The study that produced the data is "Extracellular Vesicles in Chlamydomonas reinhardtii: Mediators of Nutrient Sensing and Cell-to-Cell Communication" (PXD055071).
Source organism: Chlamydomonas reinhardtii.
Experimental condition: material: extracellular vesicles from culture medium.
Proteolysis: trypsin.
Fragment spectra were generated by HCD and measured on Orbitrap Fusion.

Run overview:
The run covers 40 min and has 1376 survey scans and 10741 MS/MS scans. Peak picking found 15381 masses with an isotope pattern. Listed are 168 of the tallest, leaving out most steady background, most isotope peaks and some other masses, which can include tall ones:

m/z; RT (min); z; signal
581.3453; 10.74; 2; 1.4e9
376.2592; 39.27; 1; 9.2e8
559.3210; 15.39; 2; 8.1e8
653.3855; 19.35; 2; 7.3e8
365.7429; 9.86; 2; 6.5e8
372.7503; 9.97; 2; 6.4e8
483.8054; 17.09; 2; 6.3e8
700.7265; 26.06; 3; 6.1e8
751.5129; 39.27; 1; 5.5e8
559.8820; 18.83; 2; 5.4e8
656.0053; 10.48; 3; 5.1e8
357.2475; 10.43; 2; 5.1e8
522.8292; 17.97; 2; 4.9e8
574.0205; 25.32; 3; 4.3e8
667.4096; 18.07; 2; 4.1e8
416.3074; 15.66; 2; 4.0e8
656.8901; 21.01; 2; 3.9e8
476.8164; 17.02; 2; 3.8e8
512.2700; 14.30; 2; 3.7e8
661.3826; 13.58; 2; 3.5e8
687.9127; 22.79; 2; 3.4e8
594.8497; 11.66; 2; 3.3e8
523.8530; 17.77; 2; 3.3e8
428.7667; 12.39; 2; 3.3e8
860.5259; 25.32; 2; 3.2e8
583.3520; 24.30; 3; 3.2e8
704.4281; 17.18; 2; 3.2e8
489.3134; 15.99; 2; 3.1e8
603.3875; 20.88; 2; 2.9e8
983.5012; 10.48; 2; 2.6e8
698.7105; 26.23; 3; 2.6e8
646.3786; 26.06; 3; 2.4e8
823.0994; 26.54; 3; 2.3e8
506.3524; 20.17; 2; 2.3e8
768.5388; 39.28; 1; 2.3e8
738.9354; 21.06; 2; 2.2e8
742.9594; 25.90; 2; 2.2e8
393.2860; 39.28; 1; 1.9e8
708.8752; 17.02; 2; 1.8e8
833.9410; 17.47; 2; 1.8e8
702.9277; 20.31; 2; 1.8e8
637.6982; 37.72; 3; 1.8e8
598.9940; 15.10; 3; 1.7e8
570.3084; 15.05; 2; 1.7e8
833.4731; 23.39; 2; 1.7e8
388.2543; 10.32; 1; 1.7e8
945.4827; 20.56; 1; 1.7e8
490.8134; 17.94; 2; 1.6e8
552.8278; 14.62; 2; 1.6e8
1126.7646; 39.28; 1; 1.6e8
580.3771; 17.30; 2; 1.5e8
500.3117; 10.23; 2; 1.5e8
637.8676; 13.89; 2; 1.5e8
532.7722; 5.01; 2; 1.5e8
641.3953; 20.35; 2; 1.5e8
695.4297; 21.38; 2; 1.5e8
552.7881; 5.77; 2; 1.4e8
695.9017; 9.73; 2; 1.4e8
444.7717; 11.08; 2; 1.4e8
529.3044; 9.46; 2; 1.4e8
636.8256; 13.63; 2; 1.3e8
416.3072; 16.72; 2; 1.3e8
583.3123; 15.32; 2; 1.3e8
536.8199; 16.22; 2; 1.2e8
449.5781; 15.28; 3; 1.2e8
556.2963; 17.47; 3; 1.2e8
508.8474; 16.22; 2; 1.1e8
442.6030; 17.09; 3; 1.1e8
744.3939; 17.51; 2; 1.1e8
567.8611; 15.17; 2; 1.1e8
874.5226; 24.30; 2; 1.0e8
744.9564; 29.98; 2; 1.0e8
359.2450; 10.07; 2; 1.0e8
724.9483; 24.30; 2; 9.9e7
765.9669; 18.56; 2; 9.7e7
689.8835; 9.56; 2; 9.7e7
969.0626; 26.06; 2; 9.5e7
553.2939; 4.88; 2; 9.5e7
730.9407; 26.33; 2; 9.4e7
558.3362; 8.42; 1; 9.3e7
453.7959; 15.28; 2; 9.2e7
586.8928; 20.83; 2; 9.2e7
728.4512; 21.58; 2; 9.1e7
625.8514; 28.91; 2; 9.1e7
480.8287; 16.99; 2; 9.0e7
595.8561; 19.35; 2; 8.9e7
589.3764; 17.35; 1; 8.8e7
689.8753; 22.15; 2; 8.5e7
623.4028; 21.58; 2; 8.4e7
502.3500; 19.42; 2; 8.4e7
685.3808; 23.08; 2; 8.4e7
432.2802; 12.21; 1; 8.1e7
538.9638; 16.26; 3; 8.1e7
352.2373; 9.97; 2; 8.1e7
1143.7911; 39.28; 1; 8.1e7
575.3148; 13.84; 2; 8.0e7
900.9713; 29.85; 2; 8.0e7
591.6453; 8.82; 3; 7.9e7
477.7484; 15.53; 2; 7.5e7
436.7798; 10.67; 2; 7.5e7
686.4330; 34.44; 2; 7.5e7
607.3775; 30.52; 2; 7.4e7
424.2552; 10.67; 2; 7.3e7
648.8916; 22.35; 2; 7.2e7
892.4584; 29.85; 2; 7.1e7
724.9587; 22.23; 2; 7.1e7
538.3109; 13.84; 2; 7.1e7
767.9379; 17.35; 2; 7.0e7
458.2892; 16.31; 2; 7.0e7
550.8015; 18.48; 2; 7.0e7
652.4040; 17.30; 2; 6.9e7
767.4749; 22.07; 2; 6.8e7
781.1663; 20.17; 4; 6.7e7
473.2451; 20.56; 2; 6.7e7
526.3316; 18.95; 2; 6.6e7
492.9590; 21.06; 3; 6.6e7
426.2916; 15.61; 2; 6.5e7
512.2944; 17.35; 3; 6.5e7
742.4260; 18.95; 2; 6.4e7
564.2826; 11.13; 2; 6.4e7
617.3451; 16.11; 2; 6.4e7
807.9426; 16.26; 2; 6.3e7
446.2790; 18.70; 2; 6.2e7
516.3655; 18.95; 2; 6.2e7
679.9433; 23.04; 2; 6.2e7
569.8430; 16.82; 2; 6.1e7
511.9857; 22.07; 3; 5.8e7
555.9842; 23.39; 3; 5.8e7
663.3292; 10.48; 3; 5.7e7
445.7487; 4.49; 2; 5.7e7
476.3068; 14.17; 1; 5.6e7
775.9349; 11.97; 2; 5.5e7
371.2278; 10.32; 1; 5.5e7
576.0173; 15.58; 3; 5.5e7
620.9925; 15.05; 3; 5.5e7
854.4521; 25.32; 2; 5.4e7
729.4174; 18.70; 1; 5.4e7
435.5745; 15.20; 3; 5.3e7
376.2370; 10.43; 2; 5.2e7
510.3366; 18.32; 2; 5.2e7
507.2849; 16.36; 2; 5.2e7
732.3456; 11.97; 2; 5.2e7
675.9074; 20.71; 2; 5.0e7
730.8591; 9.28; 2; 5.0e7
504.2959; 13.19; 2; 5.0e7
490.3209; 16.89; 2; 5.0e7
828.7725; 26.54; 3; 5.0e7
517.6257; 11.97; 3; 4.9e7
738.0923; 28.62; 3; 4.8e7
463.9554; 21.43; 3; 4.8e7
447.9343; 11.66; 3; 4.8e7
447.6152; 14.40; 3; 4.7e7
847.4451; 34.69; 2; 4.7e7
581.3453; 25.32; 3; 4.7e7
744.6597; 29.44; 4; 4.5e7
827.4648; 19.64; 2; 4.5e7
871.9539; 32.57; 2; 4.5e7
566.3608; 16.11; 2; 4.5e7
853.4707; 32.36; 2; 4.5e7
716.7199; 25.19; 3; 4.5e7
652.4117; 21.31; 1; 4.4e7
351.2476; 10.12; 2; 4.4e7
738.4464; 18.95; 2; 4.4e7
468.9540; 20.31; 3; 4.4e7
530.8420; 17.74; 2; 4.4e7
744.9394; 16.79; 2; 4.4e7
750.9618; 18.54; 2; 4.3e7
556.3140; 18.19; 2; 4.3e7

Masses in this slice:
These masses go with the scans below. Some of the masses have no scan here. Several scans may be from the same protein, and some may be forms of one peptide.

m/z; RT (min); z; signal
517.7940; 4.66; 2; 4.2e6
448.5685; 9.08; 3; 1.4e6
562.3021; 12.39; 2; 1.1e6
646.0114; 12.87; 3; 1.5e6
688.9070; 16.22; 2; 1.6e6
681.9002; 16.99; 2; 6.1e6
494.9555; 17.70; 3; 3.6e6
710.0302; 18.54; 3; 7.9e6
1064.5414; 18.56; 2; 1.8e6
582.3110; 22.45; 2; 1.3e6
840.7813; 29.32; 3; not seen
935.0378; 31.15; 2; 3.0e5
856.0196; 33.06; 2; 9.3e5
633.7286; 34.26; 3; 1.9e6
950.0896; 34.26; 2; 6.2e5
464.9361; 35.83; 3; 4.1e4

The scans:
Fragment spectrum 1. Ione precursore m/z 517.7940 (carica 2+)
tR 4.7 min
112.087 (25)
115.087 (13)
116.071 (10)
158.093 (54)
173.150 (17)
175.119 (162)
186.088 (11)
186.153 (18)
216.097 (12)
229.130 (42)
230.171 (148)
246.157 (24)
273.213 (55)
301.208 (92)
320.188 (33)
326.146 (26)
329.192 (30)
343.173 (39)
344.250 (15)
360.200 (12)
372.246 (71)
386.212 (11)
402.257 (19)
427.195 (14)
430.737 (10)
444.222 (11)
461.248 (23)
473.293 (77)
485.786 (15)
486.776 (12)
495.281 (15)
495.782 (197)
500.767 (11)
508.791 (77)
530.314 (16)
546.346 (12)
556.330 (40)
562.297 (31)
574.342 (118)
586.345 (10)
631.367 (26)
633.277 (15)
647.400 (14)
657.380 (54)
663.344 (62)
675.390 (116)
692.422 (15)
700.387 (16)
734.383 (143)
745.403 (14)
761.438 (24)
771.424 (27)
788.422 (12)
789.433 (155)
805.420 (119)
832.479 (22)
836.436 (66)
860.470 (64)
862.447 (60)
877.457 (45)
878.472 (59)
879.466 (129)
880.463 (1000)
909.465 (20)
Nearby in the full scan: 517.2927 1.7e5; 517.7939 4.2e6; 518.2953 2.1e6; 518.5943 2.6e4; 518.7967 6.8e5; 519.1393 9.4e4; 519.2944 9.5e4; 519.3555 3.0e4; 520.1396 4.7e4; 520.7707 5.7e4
Labelled peaks: 112.087 = imm(R-NH3); 158.093 = y1-NH3; 175.119 = y1; 186.088 = internal NA; 216.097 = internal TN; 229.130 = y2-NH3; 230.171 = whole tag; 246.157 = y2; 273.213 = a1; 301.208 = b1; 343.173 = y3-NH3; 344.250 = a2; 360.200 = y3; 372.246 = b2; 444.222 = y4-NH3; 461.248 = y4; 473.293 = b3; 508.791 = precursor-H2O^2+; 546.346 = a4; 556.330 = b4-H2O; 562.297 = y5; 574.342 = b4; 657.380 = b5-H2O; 663.344 = y6; 675.390 = b5; 734.383 = y7; 761.438 = a6; 771.424 = b6-H2O; 789.433 = b6; 832.479 = a7; 860.470 = b7
Possible peptides:
  [TMT6plex]-AATTTNAR [0.99]
Source protein: Uncharacterized protein (CHLRE_16g680250v5, A0A2K3CV38)

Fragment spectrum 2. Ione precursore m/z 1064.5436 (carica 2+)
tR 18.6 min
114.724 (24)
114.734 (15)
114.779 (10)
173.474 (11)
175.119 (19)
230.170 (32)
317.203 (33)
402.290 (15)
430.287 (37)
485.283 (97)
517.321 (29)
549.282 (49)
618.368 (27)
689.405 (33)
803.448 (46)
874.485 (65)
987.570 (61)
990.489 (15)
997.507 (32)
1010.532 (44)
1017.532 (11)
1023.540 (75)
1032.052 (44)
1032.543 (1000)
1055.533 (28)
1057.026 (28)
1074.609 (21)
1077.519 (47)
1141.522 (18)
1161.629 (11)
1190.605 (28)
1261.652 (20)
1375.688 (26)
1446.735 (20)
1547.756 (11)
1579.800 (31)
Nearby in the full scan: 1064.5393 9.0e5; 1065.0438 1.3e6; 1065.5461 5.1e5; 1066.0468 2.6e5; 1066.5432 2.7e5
Labelled peaks: 175.119 = y1; 230.170 = whole tag; 317.203 = b1; 402.290 = a2; 430.287 = b2; 485.283 = y5-CH4SO; 517.321 = b3; 549.282 = y5; 618.368 = b4; 689.405 = b5; 803.448 = b6; 874.485 = b7; 987.570 = b8; 990.489 = y10-CH4SO; 1032.543 = precursor-CH4SO^2+; 1055.533 = precursor-H2O^2+; 1074.609 = b9; 1077.519 = y11-CH4SO; 1141.522 = y11; 1161.629 = b10; 1190.605 = y12-CH4SO; 1375.688 = y14-CH4SO; 1579.800 = b14
Possible peptides:
  [TMT6plex]-SLSTANAISSTTTDGGLM[Oxidation]R [0.99]
Source protein: Uncharacterized protein (CHLRE_16g680250v5, A0A2K3CV38)

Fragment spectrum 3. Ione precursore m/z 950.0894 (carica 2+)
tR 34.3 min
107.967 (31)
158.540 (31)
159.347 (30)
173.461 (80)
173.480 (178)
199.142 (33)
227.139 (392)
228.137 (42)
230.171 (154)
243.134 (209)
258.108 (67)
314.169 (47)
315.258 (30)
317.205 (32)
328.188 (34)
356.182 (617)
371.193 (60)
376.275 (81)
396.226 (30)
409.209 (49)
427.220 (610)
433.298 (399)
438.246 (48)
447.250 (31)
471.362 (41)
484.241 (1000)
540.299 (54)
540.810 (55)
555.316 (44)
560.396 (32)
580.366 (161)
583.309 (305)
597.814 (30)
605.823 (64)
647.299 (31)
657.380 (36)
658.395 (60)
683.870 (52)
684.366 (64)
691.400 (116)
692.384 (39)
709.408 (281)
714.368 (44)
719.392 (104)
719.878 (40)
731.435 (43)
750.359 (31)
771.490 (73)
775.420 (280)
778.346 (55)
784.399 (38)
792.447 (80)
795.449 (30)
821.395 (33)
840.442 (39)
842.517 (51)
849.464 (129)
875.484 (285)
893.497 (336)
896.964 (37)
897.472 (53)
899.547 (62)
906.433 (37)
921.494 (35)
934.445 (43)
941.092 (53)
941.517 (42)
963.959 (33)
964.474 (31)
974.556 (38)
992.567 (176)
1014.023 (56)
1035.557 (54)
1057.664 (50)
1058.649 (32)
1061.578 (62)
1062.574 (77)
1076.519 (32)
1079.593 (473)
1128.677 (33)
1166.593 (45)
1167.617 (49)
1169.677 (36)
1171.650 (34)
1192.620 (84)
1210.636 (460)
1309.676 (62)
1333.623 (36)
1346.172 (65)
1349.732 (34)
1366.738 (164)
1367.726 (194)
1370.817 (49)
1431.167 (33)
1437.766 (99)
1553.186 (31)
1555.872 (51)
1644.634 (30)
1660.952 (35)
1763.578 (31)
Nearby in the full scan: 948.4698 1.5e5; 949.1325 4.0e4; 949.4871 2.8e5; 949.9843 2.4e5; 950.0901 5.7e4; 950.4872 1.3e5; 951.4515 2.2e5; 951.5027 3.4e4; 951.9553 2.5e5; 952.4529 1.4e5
Labelled peaks: 230.171 = whole tag; 317.205 = b1; 376.275 = y1; 560.396 = y3; 658.395 = b4; 771.490 = b5; 842.517 = b6; 899.547 = b7; 941.092 = precursor-H2O^2+; 1057.664 = y8; 1128.677 = y9; 1370.817 = y11
Possible peptides:
  [TMT6plex]-SVLELAGVQNVLAK[TMT6plex] [0.90]
Source protein: Uncharacterized protein (CHLRE_16g659950v5, A8J8M5)

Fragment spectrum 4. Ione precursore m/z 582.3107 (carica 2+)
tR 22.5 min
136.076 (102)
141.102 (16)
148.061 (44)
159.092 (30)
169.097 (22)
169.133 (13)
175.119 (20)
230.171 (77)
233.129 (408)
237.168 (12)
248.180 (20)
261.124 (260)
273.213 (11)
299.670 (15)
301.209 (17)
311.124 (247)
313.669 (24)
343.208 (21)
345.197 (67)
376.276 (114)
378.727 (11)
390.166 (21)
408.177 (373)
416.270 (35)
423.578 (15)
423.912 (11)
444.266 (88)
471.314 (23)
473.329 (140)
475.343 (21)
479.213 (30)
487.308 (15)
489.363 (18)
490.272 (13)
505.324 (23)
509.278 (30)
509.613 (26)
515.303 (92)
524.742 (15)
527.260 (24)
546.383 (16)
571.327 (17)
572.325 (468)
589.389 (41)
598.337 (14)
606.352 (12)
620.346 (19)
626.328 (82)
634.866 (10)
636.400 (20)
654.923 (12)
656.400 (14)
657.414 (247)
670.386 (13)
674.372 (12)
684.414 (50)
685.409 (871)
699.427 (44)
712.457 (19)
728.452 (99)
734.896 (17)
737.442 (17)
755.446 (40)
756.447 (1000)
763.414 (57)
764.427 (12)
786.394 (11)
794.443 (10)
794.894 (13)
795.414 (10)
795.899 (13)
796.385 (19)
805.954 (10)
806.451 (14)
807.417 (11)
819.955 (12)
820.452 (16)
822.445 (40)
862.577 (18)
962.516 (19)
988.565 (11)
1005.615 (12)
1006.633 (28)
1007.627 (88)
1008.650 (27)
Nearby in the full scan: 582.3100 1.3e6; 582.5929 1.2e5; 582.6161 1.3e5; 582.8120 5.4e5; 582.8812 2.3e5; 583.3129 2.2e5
Labelled peaks: 136.076 = imm(Y); 141.102 = internal AP-CO; 148.061 = y1; 169.097 = internal AP; 230.171 = whole tag; 233.129 = internal PY-CO; 261.124 = internal PY; 311.124 = y2; 345.197 = b1; 390.166 = y3-H2O; 408.177 = y3; 416.270 = a2; 444.266 = b2; 479.213 = y4; 487.308 = a3; 515.303 = b3; 572.325 = b4; 657.414 = a5; 685.409 = b5; 728.452 = a6; 756.447 = b6
Possible peptides:
  [TMT6plex]-DVAGLAPYE [0.99]
Source protein: 60S ribosomal protein L36 (CHLRE_12g484050v5, A8JHU2)

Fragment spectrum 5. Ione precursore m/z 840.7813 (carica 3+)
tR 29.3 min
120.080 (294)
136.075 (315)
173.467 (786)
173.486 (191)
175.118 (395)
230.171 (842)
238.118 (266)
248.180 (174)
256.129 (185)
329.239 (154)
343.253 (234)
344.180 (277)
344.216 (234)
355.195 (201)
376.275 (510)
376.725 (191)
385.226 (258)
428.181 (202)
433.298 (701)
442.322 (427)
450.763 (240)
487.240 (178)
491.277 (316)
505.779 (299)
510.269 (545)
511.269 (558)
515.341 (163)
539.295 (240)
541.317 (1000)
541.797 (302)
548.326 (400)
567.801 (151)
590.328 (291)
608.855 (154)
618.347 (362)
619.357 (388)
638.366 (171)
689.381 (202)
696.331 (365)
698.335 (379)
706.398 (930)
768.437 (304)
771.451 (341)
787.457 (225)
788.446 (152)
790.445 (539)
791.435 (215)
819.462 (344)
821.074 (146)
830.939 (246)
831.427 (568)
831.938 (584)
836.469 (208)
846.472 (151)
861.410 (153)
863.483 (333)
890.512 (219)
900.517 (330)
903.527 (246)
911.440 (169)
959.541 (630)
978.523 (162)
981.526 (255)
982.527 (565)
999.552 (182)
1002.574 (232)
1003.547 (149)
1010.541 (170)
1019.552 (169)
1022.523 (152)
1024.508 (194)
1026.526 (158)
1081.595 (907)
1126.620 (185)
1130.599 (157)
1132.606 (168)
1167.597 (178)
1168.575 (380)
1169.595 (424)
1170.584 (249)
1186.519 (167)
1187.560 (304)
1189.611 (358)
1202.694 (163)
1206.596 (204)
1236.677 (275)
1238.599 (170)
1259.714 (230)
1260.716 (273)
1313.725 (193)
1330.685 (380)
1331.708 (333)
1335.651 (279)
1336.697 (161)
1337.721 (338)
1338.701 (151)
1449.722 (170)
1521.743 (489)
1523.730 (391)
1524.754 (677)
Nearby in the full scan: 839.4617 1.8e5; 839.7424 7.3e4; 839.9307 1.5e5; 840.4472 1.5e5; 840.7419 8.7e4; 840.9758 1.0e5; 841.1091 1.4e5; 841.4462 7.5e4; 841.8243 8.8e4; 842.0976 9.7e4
Labelled peaks: 175.118 = y1; 230.171 = whole tag; 343.253 = b1; 442.322 = b2; 590.328 = y6; 689.381 = y7; 787.457 = b5; 790.445 = y8; 903.527 = y9; 1132.606 = y11; 1189.611 = b9; 1330.685 = y13
Possible peptides:
  [TMT6plex]-LVPTM[Oxidation]LSSDPTNDITVGSASLR as its M+1 isotope [0.90]
Source protein: Peptidase M11 gametolysin domain-containing protein (CHLRE_03g170850v5, A0A2K3DX32)

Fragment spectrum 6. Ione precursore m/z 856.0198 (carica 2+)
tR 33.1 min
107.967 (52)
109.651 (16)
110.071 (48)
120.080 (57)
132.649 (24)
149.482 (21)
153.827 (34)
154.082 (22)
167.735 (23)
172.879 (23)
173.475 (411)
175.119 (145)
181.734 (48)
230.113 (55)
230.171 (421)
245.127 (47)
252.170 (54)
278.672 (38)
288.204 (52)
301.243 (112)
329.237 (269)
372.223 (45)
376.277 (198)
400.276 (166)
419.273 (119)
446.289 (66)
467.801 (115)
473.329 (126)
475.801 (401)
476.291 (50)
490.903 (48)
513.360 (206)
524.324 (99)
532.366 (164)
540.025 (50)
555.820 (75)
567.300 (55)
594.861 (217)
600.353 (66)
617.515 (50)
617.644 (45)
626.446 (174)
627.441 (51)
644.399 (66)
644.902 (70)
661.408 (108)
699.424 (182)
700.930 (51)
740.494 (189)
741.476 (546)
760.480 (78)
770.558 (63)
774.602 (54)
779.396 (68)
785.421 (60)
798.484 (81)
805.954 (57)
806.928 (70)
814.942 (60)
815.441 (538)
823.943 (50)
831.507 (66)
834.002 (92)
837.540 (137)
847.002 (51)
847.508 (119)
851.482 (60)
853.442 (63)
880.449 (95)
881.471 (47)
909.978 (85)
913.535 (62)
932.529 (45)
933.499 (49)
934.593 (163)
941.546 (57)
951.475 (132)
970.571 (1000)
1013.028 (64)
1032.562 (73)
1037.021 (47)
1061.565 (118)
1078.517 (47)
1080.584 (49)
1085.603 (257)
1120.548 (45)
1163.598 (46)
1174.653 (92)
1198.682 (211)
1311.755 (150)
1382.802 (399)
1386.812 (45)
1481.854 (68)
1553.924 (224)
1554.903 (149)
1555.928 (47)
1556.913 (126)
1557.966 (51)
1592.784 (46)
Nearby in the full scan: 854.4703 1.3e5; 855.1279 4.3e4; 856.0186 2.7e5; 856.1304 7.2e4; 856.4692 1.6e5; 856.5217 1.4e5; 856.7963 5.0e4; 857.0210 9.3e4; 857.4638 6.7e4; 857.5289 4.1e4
Labelled peaks: 175.119 = y1; 230.171 = whole tag; 288.204 = y2; 301.243 = a1; 329.237 = b1; 372.223 = y3-NH3; 400.276 = b2; 513.360 = b3; 626.446 = b4; 741.476 = b5; 798.484 = b6; 847.002 = precursor-H2O^2+; 847.508 = precursor-NH3^2+; 913.535 = y8; 970.571 = y9; 1085.603 = y10; 1198.682 = y11; 1311.755 = y12; 1382.802 = y13
Possible peptides:
  [TMT6plex]-VALLDGPNTVLTLR [0.99]
Source protein: Uncharacterized protein (CHLRE_09g416800v5, A8J525)

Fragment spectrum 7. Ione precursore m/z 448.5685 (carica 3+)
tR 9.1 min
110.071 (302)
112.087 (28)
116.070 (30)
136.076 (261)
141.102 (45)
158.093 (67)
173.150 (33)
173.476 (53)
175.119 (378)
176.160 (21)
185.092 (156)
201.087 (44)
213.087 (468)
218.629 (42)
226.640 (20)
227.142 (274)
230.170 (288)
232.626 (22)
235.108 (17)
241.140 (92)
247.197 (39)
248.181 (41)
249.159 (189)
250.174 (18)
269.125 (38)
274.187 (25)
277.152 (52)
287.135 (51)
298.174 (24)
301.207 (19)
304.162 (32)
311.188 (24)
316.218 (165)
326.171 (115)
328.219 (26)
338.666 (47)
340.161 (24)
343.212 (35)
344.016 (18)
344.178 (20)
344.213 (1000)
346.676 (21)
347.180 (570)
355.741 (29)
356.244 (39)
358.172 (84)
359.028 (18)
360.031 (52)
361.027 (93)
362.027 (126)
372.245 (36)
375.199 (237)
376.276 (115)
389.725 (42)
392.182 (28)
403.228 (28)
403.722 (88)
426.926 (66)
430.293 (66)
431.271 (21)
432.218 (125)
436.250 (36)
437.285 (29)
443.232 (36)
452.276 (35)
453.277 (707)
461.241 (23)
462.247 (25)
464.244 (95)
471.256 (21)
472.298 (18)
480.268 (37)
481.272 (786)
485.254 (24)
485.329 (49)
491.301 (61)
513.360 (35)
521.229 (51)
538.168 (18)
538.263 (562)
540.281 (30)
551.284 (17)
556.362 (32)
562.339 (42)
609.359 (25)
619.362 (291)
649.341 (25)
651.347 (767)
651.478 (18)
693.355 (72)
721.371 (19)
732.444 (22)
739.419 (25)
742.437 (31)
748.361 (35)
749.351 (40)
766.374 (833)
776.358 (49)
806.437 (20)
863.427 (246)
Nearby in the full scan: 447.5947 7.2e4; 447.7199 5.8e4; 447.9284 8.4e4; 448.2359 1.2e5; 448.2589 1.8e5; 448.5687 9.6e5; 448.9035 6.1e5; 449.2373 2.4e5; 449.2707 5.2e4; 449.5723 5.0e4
Labelled peaks: 110.071 = imm(H); 112.087 = imm(R-NH3); 136.076 = imm(Y); 158.093 = y1-NH3; 175.119 = y1; 185.092 = internal PD-CO; 201.087 = internal AE; 213.087 = internal PD; 230.170 = whole tag; 232.626 = b2-NH3^2+; 235.108 = internal YA; 241.140 = b2^2+; 287.135 = y2-NH3; 304.162 = y2; 316.218 = a1; 326.171 = internal PDL; 338.666 = b4-NH3^2+; 344.213 = b1; 347.180 = b4^2+; 358.172 = y3-NH3; 375.199 = y3; 392.182 = internal DLY; 403.722 = b5^2+; 432.218 = y7^2+; 453.277 = a2; 464.244 = b2-NH3; 481.272 = b2; 485.254 = b6^2+; 538.263 = y4; 651.347 = y5; 693.355 = b4; 748.361 = y6-H2O; 749.351 = y6-NH3; 766.374 = y6; 806.437 = b5; 863.427 = y7
Possible peptides:
  [TMT6plex]-NHPDLYAER [0.99]
Source protein: Peptidase M11 gametolysin domain-containing protein (CHLRE_03g170850v5, A0A2K3DX32)

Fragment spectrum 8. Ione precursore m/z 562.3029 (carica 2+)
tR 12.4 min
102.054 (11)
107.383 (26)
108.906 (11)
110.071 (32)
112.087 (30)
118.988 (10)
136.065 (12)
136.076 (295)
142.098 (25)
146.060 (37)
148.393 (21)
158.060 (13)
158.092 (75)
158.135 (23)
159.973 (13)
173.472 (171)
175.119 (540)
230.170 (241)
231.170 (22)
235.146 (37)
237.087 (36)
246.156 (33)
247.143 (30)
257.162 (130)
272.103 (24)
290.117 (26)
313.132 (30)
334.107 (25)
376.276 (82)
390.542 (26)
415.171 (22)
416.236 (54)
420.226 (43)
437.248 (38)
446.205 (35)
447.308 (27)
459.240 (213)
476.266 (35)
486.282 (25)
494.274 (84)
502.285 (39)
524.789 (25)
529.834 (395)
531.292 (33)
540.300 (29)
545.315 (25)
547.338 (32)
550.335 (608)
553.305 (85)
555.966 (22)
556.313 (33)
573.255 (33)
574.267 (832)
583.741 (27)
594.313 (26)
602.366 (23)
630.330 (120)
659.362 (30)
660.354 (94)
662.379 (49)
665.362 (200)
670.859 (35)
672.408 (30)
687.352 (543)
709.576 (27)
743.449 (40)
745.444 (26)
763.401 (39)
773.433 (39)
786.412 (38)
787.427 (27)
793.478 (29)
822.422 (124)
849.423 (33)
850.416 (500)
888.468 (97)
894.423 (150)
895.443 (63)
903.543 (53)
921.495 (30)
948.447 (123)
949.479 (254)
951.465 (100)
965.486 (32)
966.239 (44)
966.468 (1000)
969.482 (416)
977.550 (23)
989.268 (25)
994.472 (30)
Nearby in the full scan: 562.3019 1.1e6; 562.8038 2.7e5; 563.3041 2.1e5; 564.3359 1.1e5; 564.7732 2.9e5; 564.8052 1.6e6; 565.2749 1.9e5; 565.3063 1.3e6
Labelled peaks: 112.087 = imm(R-NH3); 136.076 = imm(Y); 158.092 = y1-NH3; 175.119 = y1; 230.170 = whole tag; 257.162 = y2-NH3; 420.226 = y3-NH3; 437.248 = y3; 459.240 = b3; 550.335 = y4; 574.267 = b4; 665.362 = y5; 687.352 = b5; 822.422 = a6; 850.416 = b6; 949.479 = b7
Possible peptides:
  [TMT6plex]-GGDDLYVR [0.90]
Source protein: C2 domain-containing protein (CHLRE_12g559450v5, A0A2K3D5L8)

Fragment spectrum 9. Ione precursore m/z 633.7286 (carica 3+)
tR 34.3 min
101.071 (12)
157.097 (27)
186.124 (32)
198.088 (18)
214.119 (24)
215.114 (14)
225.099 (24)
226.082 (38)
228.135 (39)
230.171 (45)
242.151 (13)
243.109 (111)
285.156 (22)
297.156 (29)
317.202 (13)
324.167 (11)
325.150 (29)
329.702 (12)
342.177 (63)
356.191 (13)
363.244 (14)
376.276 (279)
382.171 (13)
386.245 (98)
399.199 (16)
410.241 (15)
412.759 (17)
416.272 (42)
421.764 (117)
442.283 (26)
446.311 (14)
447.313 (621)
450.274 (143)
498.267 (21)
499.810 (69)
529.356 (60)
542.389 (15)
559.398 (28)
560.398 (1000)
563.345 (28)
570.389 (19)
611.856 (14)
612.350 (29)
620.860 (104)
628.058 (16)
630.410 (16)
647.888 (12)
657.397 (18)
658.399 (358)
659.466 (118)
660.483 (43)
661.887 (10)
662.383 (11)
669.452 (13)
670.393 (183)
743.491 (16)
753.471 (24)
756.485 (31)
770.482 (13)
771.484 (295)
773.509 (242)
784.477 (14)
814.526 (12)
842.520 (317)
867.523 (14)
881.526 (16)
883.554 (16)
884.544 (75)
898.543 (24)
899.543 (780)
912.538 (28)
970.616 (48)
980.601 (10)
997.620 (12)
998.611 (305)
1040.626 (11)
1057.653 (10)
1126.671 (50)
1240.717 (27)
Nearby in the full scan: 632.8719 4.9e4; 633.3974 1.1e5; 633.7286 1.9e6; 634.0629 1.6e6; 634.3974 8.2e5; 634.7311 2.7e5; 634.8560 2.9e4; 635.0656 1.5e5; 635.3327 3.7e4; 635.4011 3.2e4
The same neutral mass as scan 3, in a different charge state and at about the same time. Recurring here: scan 3's b1, b4, b5, b6, b7, y1, y3 and y8.
Labelled peaks: 101.071 = imm(Q); 157.097 = internal GV; 186.124 = internal NV-CO; 214.119 = internal NV; 215.114 = internal QN-CO; 228.135 = internal VQ; 230.171 = whole tag; 242.151 = internal LAG; 243.109 = internal QN; 285.156 = internal GVQ; 317.202 = b1; 342.177 = internal VQN; 356.191 = internal AGVQ; 376.276 = y1; 399.199 = internal GVQN; 416.272 = b2; 447.313 = y2; 529.356 = b3; 542.389 = y3-H2O; 560.398 = y3; 628.058 = precursor-NH3^3+; 658.399 = b4; 659.466 = y4; 743.491 = a5; 753.471 = b5-H2O; 756.485 = y5-NH3; 771.484 = b5; 773.509 = y5; 814.526 = a6; 842.520 = b6; 881.526 = b7-H2O; 884.544 = y6-NH3; 899.543 = b7; 970.616 = a8; 980.601 = b8-H2O; 998.611 = b8; 1040.626 = y8-NH3; 1057.653 = y8; 1126.671 = b9; 1240.717 = b10
Possible peptides:
  [TMT6plex]-SVLELAGVQNVLAK[TMT6plex] [0.99]
Source protein: Uncharacterized protein (CHLRE_16g659950v5, A8J8M5)

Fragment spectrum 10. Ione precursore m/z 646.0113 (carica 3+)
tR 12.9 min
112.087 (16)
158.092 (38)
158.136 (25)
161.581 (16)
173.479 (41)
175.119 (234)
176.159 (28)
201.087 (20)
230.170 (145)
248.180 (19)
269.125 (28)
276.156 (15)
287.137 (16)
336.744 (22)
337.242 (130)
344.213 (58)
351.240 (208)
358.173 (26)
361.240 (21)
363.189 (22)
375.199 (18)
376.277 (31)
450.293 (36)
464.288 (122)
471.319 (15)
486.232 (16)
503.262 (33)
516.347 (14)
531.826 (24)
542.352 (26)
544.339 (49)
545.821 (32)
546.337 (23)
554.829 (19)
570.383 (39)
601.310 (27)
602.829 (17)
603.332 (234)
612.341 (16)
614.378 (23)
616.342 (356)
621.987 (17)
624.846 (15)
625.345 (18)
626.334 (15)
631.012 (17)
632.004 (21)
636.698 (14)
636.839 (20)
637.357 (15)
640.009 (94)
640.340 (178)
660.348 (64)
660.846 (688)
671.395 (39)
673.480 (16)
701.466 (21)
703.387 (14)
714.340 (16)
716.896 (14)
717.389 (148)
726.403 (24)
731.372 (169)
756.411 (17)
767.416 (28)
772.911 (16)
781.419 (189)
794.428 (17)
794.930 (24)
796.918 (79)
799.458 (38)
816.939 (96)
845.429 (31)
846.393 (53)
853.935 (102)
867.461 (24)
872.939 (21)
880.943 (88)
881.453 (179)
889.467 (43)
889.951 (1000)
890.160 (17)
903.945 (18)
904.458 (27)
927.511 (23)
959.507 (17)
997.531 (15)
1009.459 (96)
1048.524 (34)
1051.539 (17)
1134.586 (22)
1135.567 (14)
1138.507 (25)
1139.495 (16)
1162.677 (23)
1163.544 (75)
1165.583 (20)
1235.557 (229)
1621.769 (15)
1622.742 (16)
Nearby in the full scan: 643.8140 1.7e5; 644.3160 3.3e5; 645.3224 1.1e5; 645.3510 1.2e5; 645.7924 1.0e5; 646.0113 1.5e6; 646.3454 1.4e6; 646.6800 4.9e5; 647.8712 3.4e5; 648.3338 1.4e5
Labelled peaks: 112.087 = imm(R-NH3); 158.092 = y1-NH3; 175.119 = y1; 201.087 = internal AE; 230.170 = whole tag; 287.137 = y2-NH3; 344.213 = b1; 351.240 = b2^2+; 358.173 = y3-NH3; 375.199 = y3; 464.288 = b4^2+; 486.232 = y4-NH3; 503.262 = y4; 545.821 = b5^2+; 603.332 = b6^2+; 616.342 = y5; 640.009 = precursor-H2O^3+; 640.340 = precursor-NH3^3+; 660.846 = b7^2+; 673.480 = a2; 701.466 = b2; 714.340 = y6-NH3; 717.389 = b8^2+; 731.372 = y6; 772.911 = b9-NH3^2+; 781.419 = b9^2+; 796.918 = y11^2+; 816.939 = b10^2+; 846.393 = y7; 872.939 = b11-NH3^2+; 881.453 = b11^2+; 1009.459 = y8; 1138.507 = y9; 1235.557 = y10
Possible peptides:
  [TMT6plex]-NK[TMT6plex]PEYDDIQAER [0.99]
Source protein: C2 domain-containing protein (CHLRE_12g559450v5, A0A2K3D5L8)

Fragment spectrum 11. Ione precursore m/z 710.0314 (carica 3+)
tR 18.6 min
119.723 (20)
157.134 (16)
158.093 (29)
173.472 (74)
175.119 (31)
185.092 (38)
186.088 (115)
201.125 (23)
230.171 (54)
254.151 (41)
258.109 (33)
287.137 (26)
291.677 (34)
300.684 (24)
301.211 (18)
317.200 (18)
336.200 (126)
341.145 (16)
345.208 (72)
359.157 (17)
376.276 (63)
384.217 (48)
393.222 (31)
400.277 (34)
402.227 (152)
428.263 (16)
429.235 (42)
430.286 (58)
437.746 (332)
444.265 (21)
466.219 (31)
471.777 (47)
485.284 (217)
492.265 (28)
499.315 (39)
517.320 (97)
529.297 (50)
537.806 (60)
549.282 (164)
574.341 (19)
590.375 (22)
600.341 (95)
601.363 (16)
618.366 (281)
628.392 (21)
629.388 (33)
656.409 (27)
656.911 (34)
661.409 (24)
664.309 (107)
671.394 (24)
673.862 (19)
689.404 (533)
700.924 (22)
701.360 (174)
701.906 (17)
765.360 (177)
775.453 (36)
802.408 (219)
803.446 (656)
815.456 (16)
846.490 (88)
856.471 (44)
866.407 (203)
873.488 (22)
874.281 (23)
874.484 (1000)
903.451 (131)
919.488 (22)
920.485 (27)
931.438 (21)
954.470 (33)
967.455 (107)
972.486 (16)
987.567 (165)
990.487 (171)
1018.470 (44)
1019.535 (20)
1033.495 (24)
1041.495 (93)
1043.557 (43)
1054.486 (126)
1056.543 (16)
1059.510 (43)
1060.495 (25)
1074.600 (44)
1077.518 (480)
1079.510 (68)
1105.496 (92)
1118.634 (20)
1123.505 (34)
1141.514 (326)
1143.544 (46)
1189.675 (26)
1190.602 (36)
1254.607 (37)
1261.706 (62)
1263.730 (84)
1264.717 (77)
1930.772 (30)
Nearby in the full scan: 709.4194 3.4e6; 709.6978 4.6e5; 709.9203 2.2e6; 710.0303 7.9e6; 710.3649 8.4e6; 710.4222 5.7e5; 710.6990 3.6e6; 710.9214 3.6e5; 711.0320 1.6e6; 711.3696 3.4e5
Same neutral mass as scan 2, in a different charge state and at about the same time. Shared peaks include scan 2's b5, b6, b7, b8, b9, y1, y5 and y11.
Labelled peaks: 158.093 = y1-NH3; 175.119 = y1; 186.088 = internal AN; 201.125 = internal LS; 230.171 = whole tag; 287.137 = internal TAN; 317.200 = b1; 428.263 = y4-CH4SO; 430.286 = b2; 485.284 = y5-CH4SO; 492.265 = y4; 517.320 = b3; 549.282 = y5; 590.375 = a4; 618.366 = b4; 661.409 = a5; 664.309 = y6; 671.394 = b5-H2O; 689.404 = b5; 701.360 = y7-CH4SO; 765.360 = y7; 775.453 = a6; 802.408 = y8-CH4SO; 803.446 = b6; 846.490 = a7; 856.471 = b7-H2O; 866.407 = y8; 874.484 = b7; 903.451 = y9-CH4SO; 967.455 = y9; 987.567 = b8; 990.487 = y10-CH4SO; 1054.486 = y10; 1074.600 = b9; 1077.518 = y11-CH4SO; 1123.505 = y11-H2O; 1141.514 = y11; 1190.602 = y12-CH4SO; 1254.607 = y12
Possible peptides:
  [TMT6plex]-SLSTANAISSTTTDGGLM[Oxidation]R [0.99]
Source protein: Uncharacterized protein (CHLRE_16g680250v5, A0A2K3CV38)

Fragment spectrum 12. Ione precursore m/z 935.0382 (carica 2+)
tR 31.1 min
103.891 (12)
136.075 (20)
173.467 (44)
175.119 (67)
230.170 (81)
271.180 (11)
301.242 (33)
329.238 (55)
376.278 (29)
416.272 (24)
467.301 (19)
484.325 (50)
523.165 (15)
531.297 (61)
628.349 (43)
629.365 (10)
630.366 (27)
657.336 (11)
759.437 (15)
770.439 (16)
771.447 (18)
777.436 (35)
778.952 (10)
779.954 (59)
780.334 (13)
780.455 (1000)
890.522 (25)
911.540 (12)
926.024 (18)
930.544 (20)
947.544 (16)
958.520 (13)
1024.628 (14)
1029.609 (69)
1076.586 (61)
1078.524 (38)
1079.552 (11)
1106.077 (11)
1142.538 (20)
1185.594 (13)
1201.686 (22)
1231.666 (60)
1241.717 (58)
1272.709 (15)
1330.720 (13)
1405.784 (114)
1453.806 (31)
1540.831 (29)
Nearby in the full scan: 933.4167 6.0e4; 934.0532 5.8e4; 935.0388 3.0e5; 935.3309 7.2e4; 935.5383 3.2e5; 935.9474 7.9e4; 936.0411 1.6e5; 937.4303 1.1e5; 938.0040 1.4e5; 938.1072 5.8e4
Labelled peaks: 175.119 = y1; 230.170 = whole tag; 301.242 = a1; 329.238 = b1; 416.272 = b2; 628.349 = b4; 630.366 = y6; 780.455 = b6-H2O; 911.540 = b7; 926.024 = precursor-H2O^2+; 958.520 = y9; 1024.628 = b8; 1241.717 = y12; 1453.806 = y14; 1540.831 = y15
Possible peptides:
  [TMT6plex]-VSPDGLLLQSAVVADR [0.90]
Source protein: 2-oxoadipate dioxygenase/decarboxylase (CHLRE_07g342800v5, A0A2K3DKL5)

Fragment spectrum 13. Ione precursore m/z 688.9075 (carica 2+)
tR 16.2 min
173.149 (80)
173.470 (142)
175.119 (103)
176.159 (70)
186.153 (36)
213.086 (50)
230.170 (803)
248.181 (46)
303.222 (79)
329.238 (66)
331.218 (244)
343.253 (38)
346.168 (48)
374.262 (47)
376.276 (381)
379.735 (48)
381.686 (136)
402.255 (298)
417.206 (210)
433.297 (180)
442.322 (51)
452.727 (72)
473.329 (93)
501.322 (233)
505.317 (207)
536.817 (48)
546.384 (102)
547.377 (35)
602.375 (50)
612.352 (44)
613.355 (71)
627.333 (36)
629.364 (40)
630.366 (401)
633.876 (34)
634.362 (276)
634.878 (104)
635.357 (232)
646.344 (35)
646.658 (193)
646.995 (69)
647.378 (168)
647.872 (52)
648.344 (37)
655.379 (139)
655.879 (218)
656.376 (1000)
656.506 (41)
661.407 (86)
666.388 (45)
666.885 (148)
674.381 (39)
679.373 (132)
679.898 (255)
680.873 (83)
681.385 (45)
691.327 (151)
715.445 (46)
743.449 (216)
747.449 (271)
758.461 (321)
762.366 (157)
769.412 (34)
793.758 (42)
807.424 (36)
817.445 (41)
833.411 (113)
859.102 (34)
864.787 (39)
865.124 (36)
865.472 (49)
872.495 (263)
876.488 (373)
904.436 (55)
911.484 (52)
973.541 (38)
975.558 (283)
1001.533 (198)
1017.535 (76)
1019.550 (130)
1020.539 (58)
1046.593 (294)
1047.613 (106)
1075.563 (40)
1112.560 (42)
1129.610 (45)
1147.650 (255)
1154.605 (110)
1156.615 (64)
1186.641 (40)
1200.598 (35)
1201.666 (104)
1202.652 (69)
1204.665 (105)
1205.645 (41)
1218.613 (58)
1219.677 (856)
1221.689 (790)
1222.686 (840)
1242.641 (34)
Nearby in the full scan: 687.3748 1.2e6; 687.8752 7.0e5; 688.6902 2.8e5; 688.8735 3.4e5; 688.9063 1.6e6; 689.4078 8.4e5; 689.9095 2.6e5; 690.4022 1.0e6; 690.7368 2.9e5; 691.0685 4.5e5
Labelled peaks: 230.170 = whole tag; 303.222 = a1; 331.218 = b1; 374.262 = a2; 376.276 = y1; 402.255 = b2; 473.329 = a3; 501.322 = b3; 505.317 = y2; 602.375 = a4; 612.352 = b4-H2O; 630.366 = b4; 634.362 = y3; 679.898 = precursor-H2O^2+; 743.449 = b5; 747.449 = y4; 872.495 = b6; 876.488 = y5; 973.541 = a7; 975.558 = y6; 1001.533 = b7; 1046.593 = y7
Possible peptides:
  [TMT6plex]-TAVEIEEK[TMT6plex] [0.99]
Source protein: Dynein beta chain, flagellar outer arm (ODA4, Q39565)

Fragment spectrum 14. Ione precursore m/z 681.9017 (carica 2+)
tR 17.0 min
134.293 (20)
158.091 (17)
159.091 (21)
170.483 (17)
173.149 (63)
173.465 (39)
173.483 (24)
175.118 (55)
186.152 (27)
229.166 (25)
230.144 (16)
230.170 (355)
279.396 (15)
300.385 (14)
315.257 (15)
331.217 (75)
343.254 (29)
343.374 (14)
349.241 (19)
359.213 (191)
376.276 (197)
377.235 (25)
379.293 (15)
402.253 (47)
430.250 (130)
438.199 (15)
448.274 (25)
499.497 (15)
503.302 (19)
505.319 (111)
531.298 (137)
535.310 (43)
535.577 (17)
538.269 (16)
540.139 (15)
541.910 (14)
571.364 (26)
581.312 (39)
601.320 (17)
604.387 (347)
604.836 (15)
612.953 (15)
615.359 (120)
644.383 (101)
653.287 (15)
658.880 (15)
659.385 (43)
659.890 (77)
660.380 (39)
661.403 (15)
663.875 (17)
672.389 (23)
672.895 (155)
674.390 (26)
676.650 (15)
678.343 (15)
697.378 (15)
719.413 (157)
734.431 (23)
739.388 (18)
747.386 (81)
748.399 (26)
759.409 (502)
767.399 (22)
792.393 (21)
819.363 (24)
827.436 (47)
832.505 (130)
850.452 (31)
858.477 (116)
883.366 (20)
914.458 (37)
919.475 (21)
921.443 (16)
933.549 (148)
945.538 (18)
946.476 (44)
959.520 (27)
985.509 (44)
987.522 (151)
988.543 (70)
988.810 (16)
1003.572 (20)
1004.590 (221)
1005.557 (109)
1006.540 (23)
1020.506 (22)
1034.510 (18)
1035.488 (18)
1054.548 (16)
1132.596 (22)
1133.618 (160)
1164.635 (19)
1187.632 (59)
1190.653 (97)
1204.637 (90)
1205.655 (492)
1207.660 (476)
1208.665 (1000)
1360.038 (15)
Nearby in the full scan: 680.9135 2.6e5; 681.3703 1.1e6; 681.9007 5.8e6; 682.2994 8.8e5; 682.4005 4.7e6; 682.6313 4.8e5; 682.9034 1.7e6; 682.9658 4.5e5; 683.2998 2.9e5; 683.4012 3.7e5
Labelled peaks: none
Possible peptides: none found

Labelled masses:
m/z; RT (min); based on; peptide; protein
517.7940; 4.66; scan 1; [TMT6plex]-AATTTNAR; Uncharacterized protein (A0A2K3CV38)
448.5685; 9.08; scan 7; [TMT6plex]-NHPDLYAER; Peptidase M11 gametolysin domain-containing protein (A0A2K3DX32)
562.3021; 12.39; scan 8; [TMT6plex]-GGDDLYVR; C2 domain-containing protein (A0A2K3D5L8)
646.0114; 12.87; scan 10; [TMT6plex]-NK[TMT6plex]PEYDDIQAER; C2 domain-containing protein (A0A2K3D5L8)
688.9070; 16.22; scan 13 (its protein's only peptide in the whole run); [TMT6plex]-TAVEIEEK[TMT6plex]; ODA4 (rests on one peptide)
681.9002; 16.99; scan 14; unlabelled; -
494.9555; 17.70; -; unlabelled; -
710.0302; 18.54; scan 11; [TMT6plex]-SLSTANAISSTTTDGGLM[Oxidation]R; Uncharacterized protein (A0A2K3CV38)
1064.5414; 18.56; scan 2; [TMT6plex]-SLSTANAISSTTTDGGLM[Oxidation]R; Uncharacterized protein (A0A2K3CV38)
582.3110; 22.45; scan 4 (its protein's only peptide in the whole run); [TMT6plex]-DVAGLAPYE; 60S ribosomal protein L36 (A8JHU2) (rests on one peptide)
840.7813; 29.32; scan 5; [TMT6plex]-LVPTM[Oxidation]LSSDPTNDITVGSASLR as its M+1 isotope; Peptidase M11 gametolysin domain-containing protein (A0A2K3DX32)
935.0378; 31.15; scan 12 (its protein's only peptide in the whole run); [TMT6plex]-VSPDGLLLQSAVVADR; 2-oxoadipate dioxygenase/decarboxylase (A0A2K3DKL5) (rests on one peptide)
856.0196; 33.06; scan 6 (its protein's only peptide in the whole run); [TMT6plex]-VALLDGPNTVLTLR; Uncharacterized protein (A8J525) (rests on one peptide)
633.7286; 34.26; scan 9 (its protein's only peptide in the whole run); [TMT6plex]-SVLELAGVQNVLAK[TMT6plex]; Uncharacterized protein (A8J8M5) (rests on one peptide)
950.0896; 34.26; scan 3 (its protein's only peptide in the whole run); [TMT6plex]-SVLELAGVQNVLAK[TMT6plex]; Uncharacterized protein (A8J8M5) (rests on one peptide)
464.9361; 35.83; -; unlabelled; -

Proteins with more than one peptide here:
- Scans 1, 2 and 11: 2 peptides of Uncharacterized protein (CHLRE_16g680250v5, A0A2K3CV38). These scans cover residues 119-126 and 213-231 of its 391 residues.
- Scans 5 and 7: 2 peptides of Peptidase M11 gametolysin domain-containing protein (CHLRE_03g170850v5, A0A2K3DX32). These scans cover residues 113-134 and 349-357 of its 653 residues.
- Scans 8 and 10: 2 peptides of C2 domain-containing protein (CHLRE_12g559450v5, A0A2K3D5L8). These scans cover residues 280-287 and 510-521 of its 701 residues.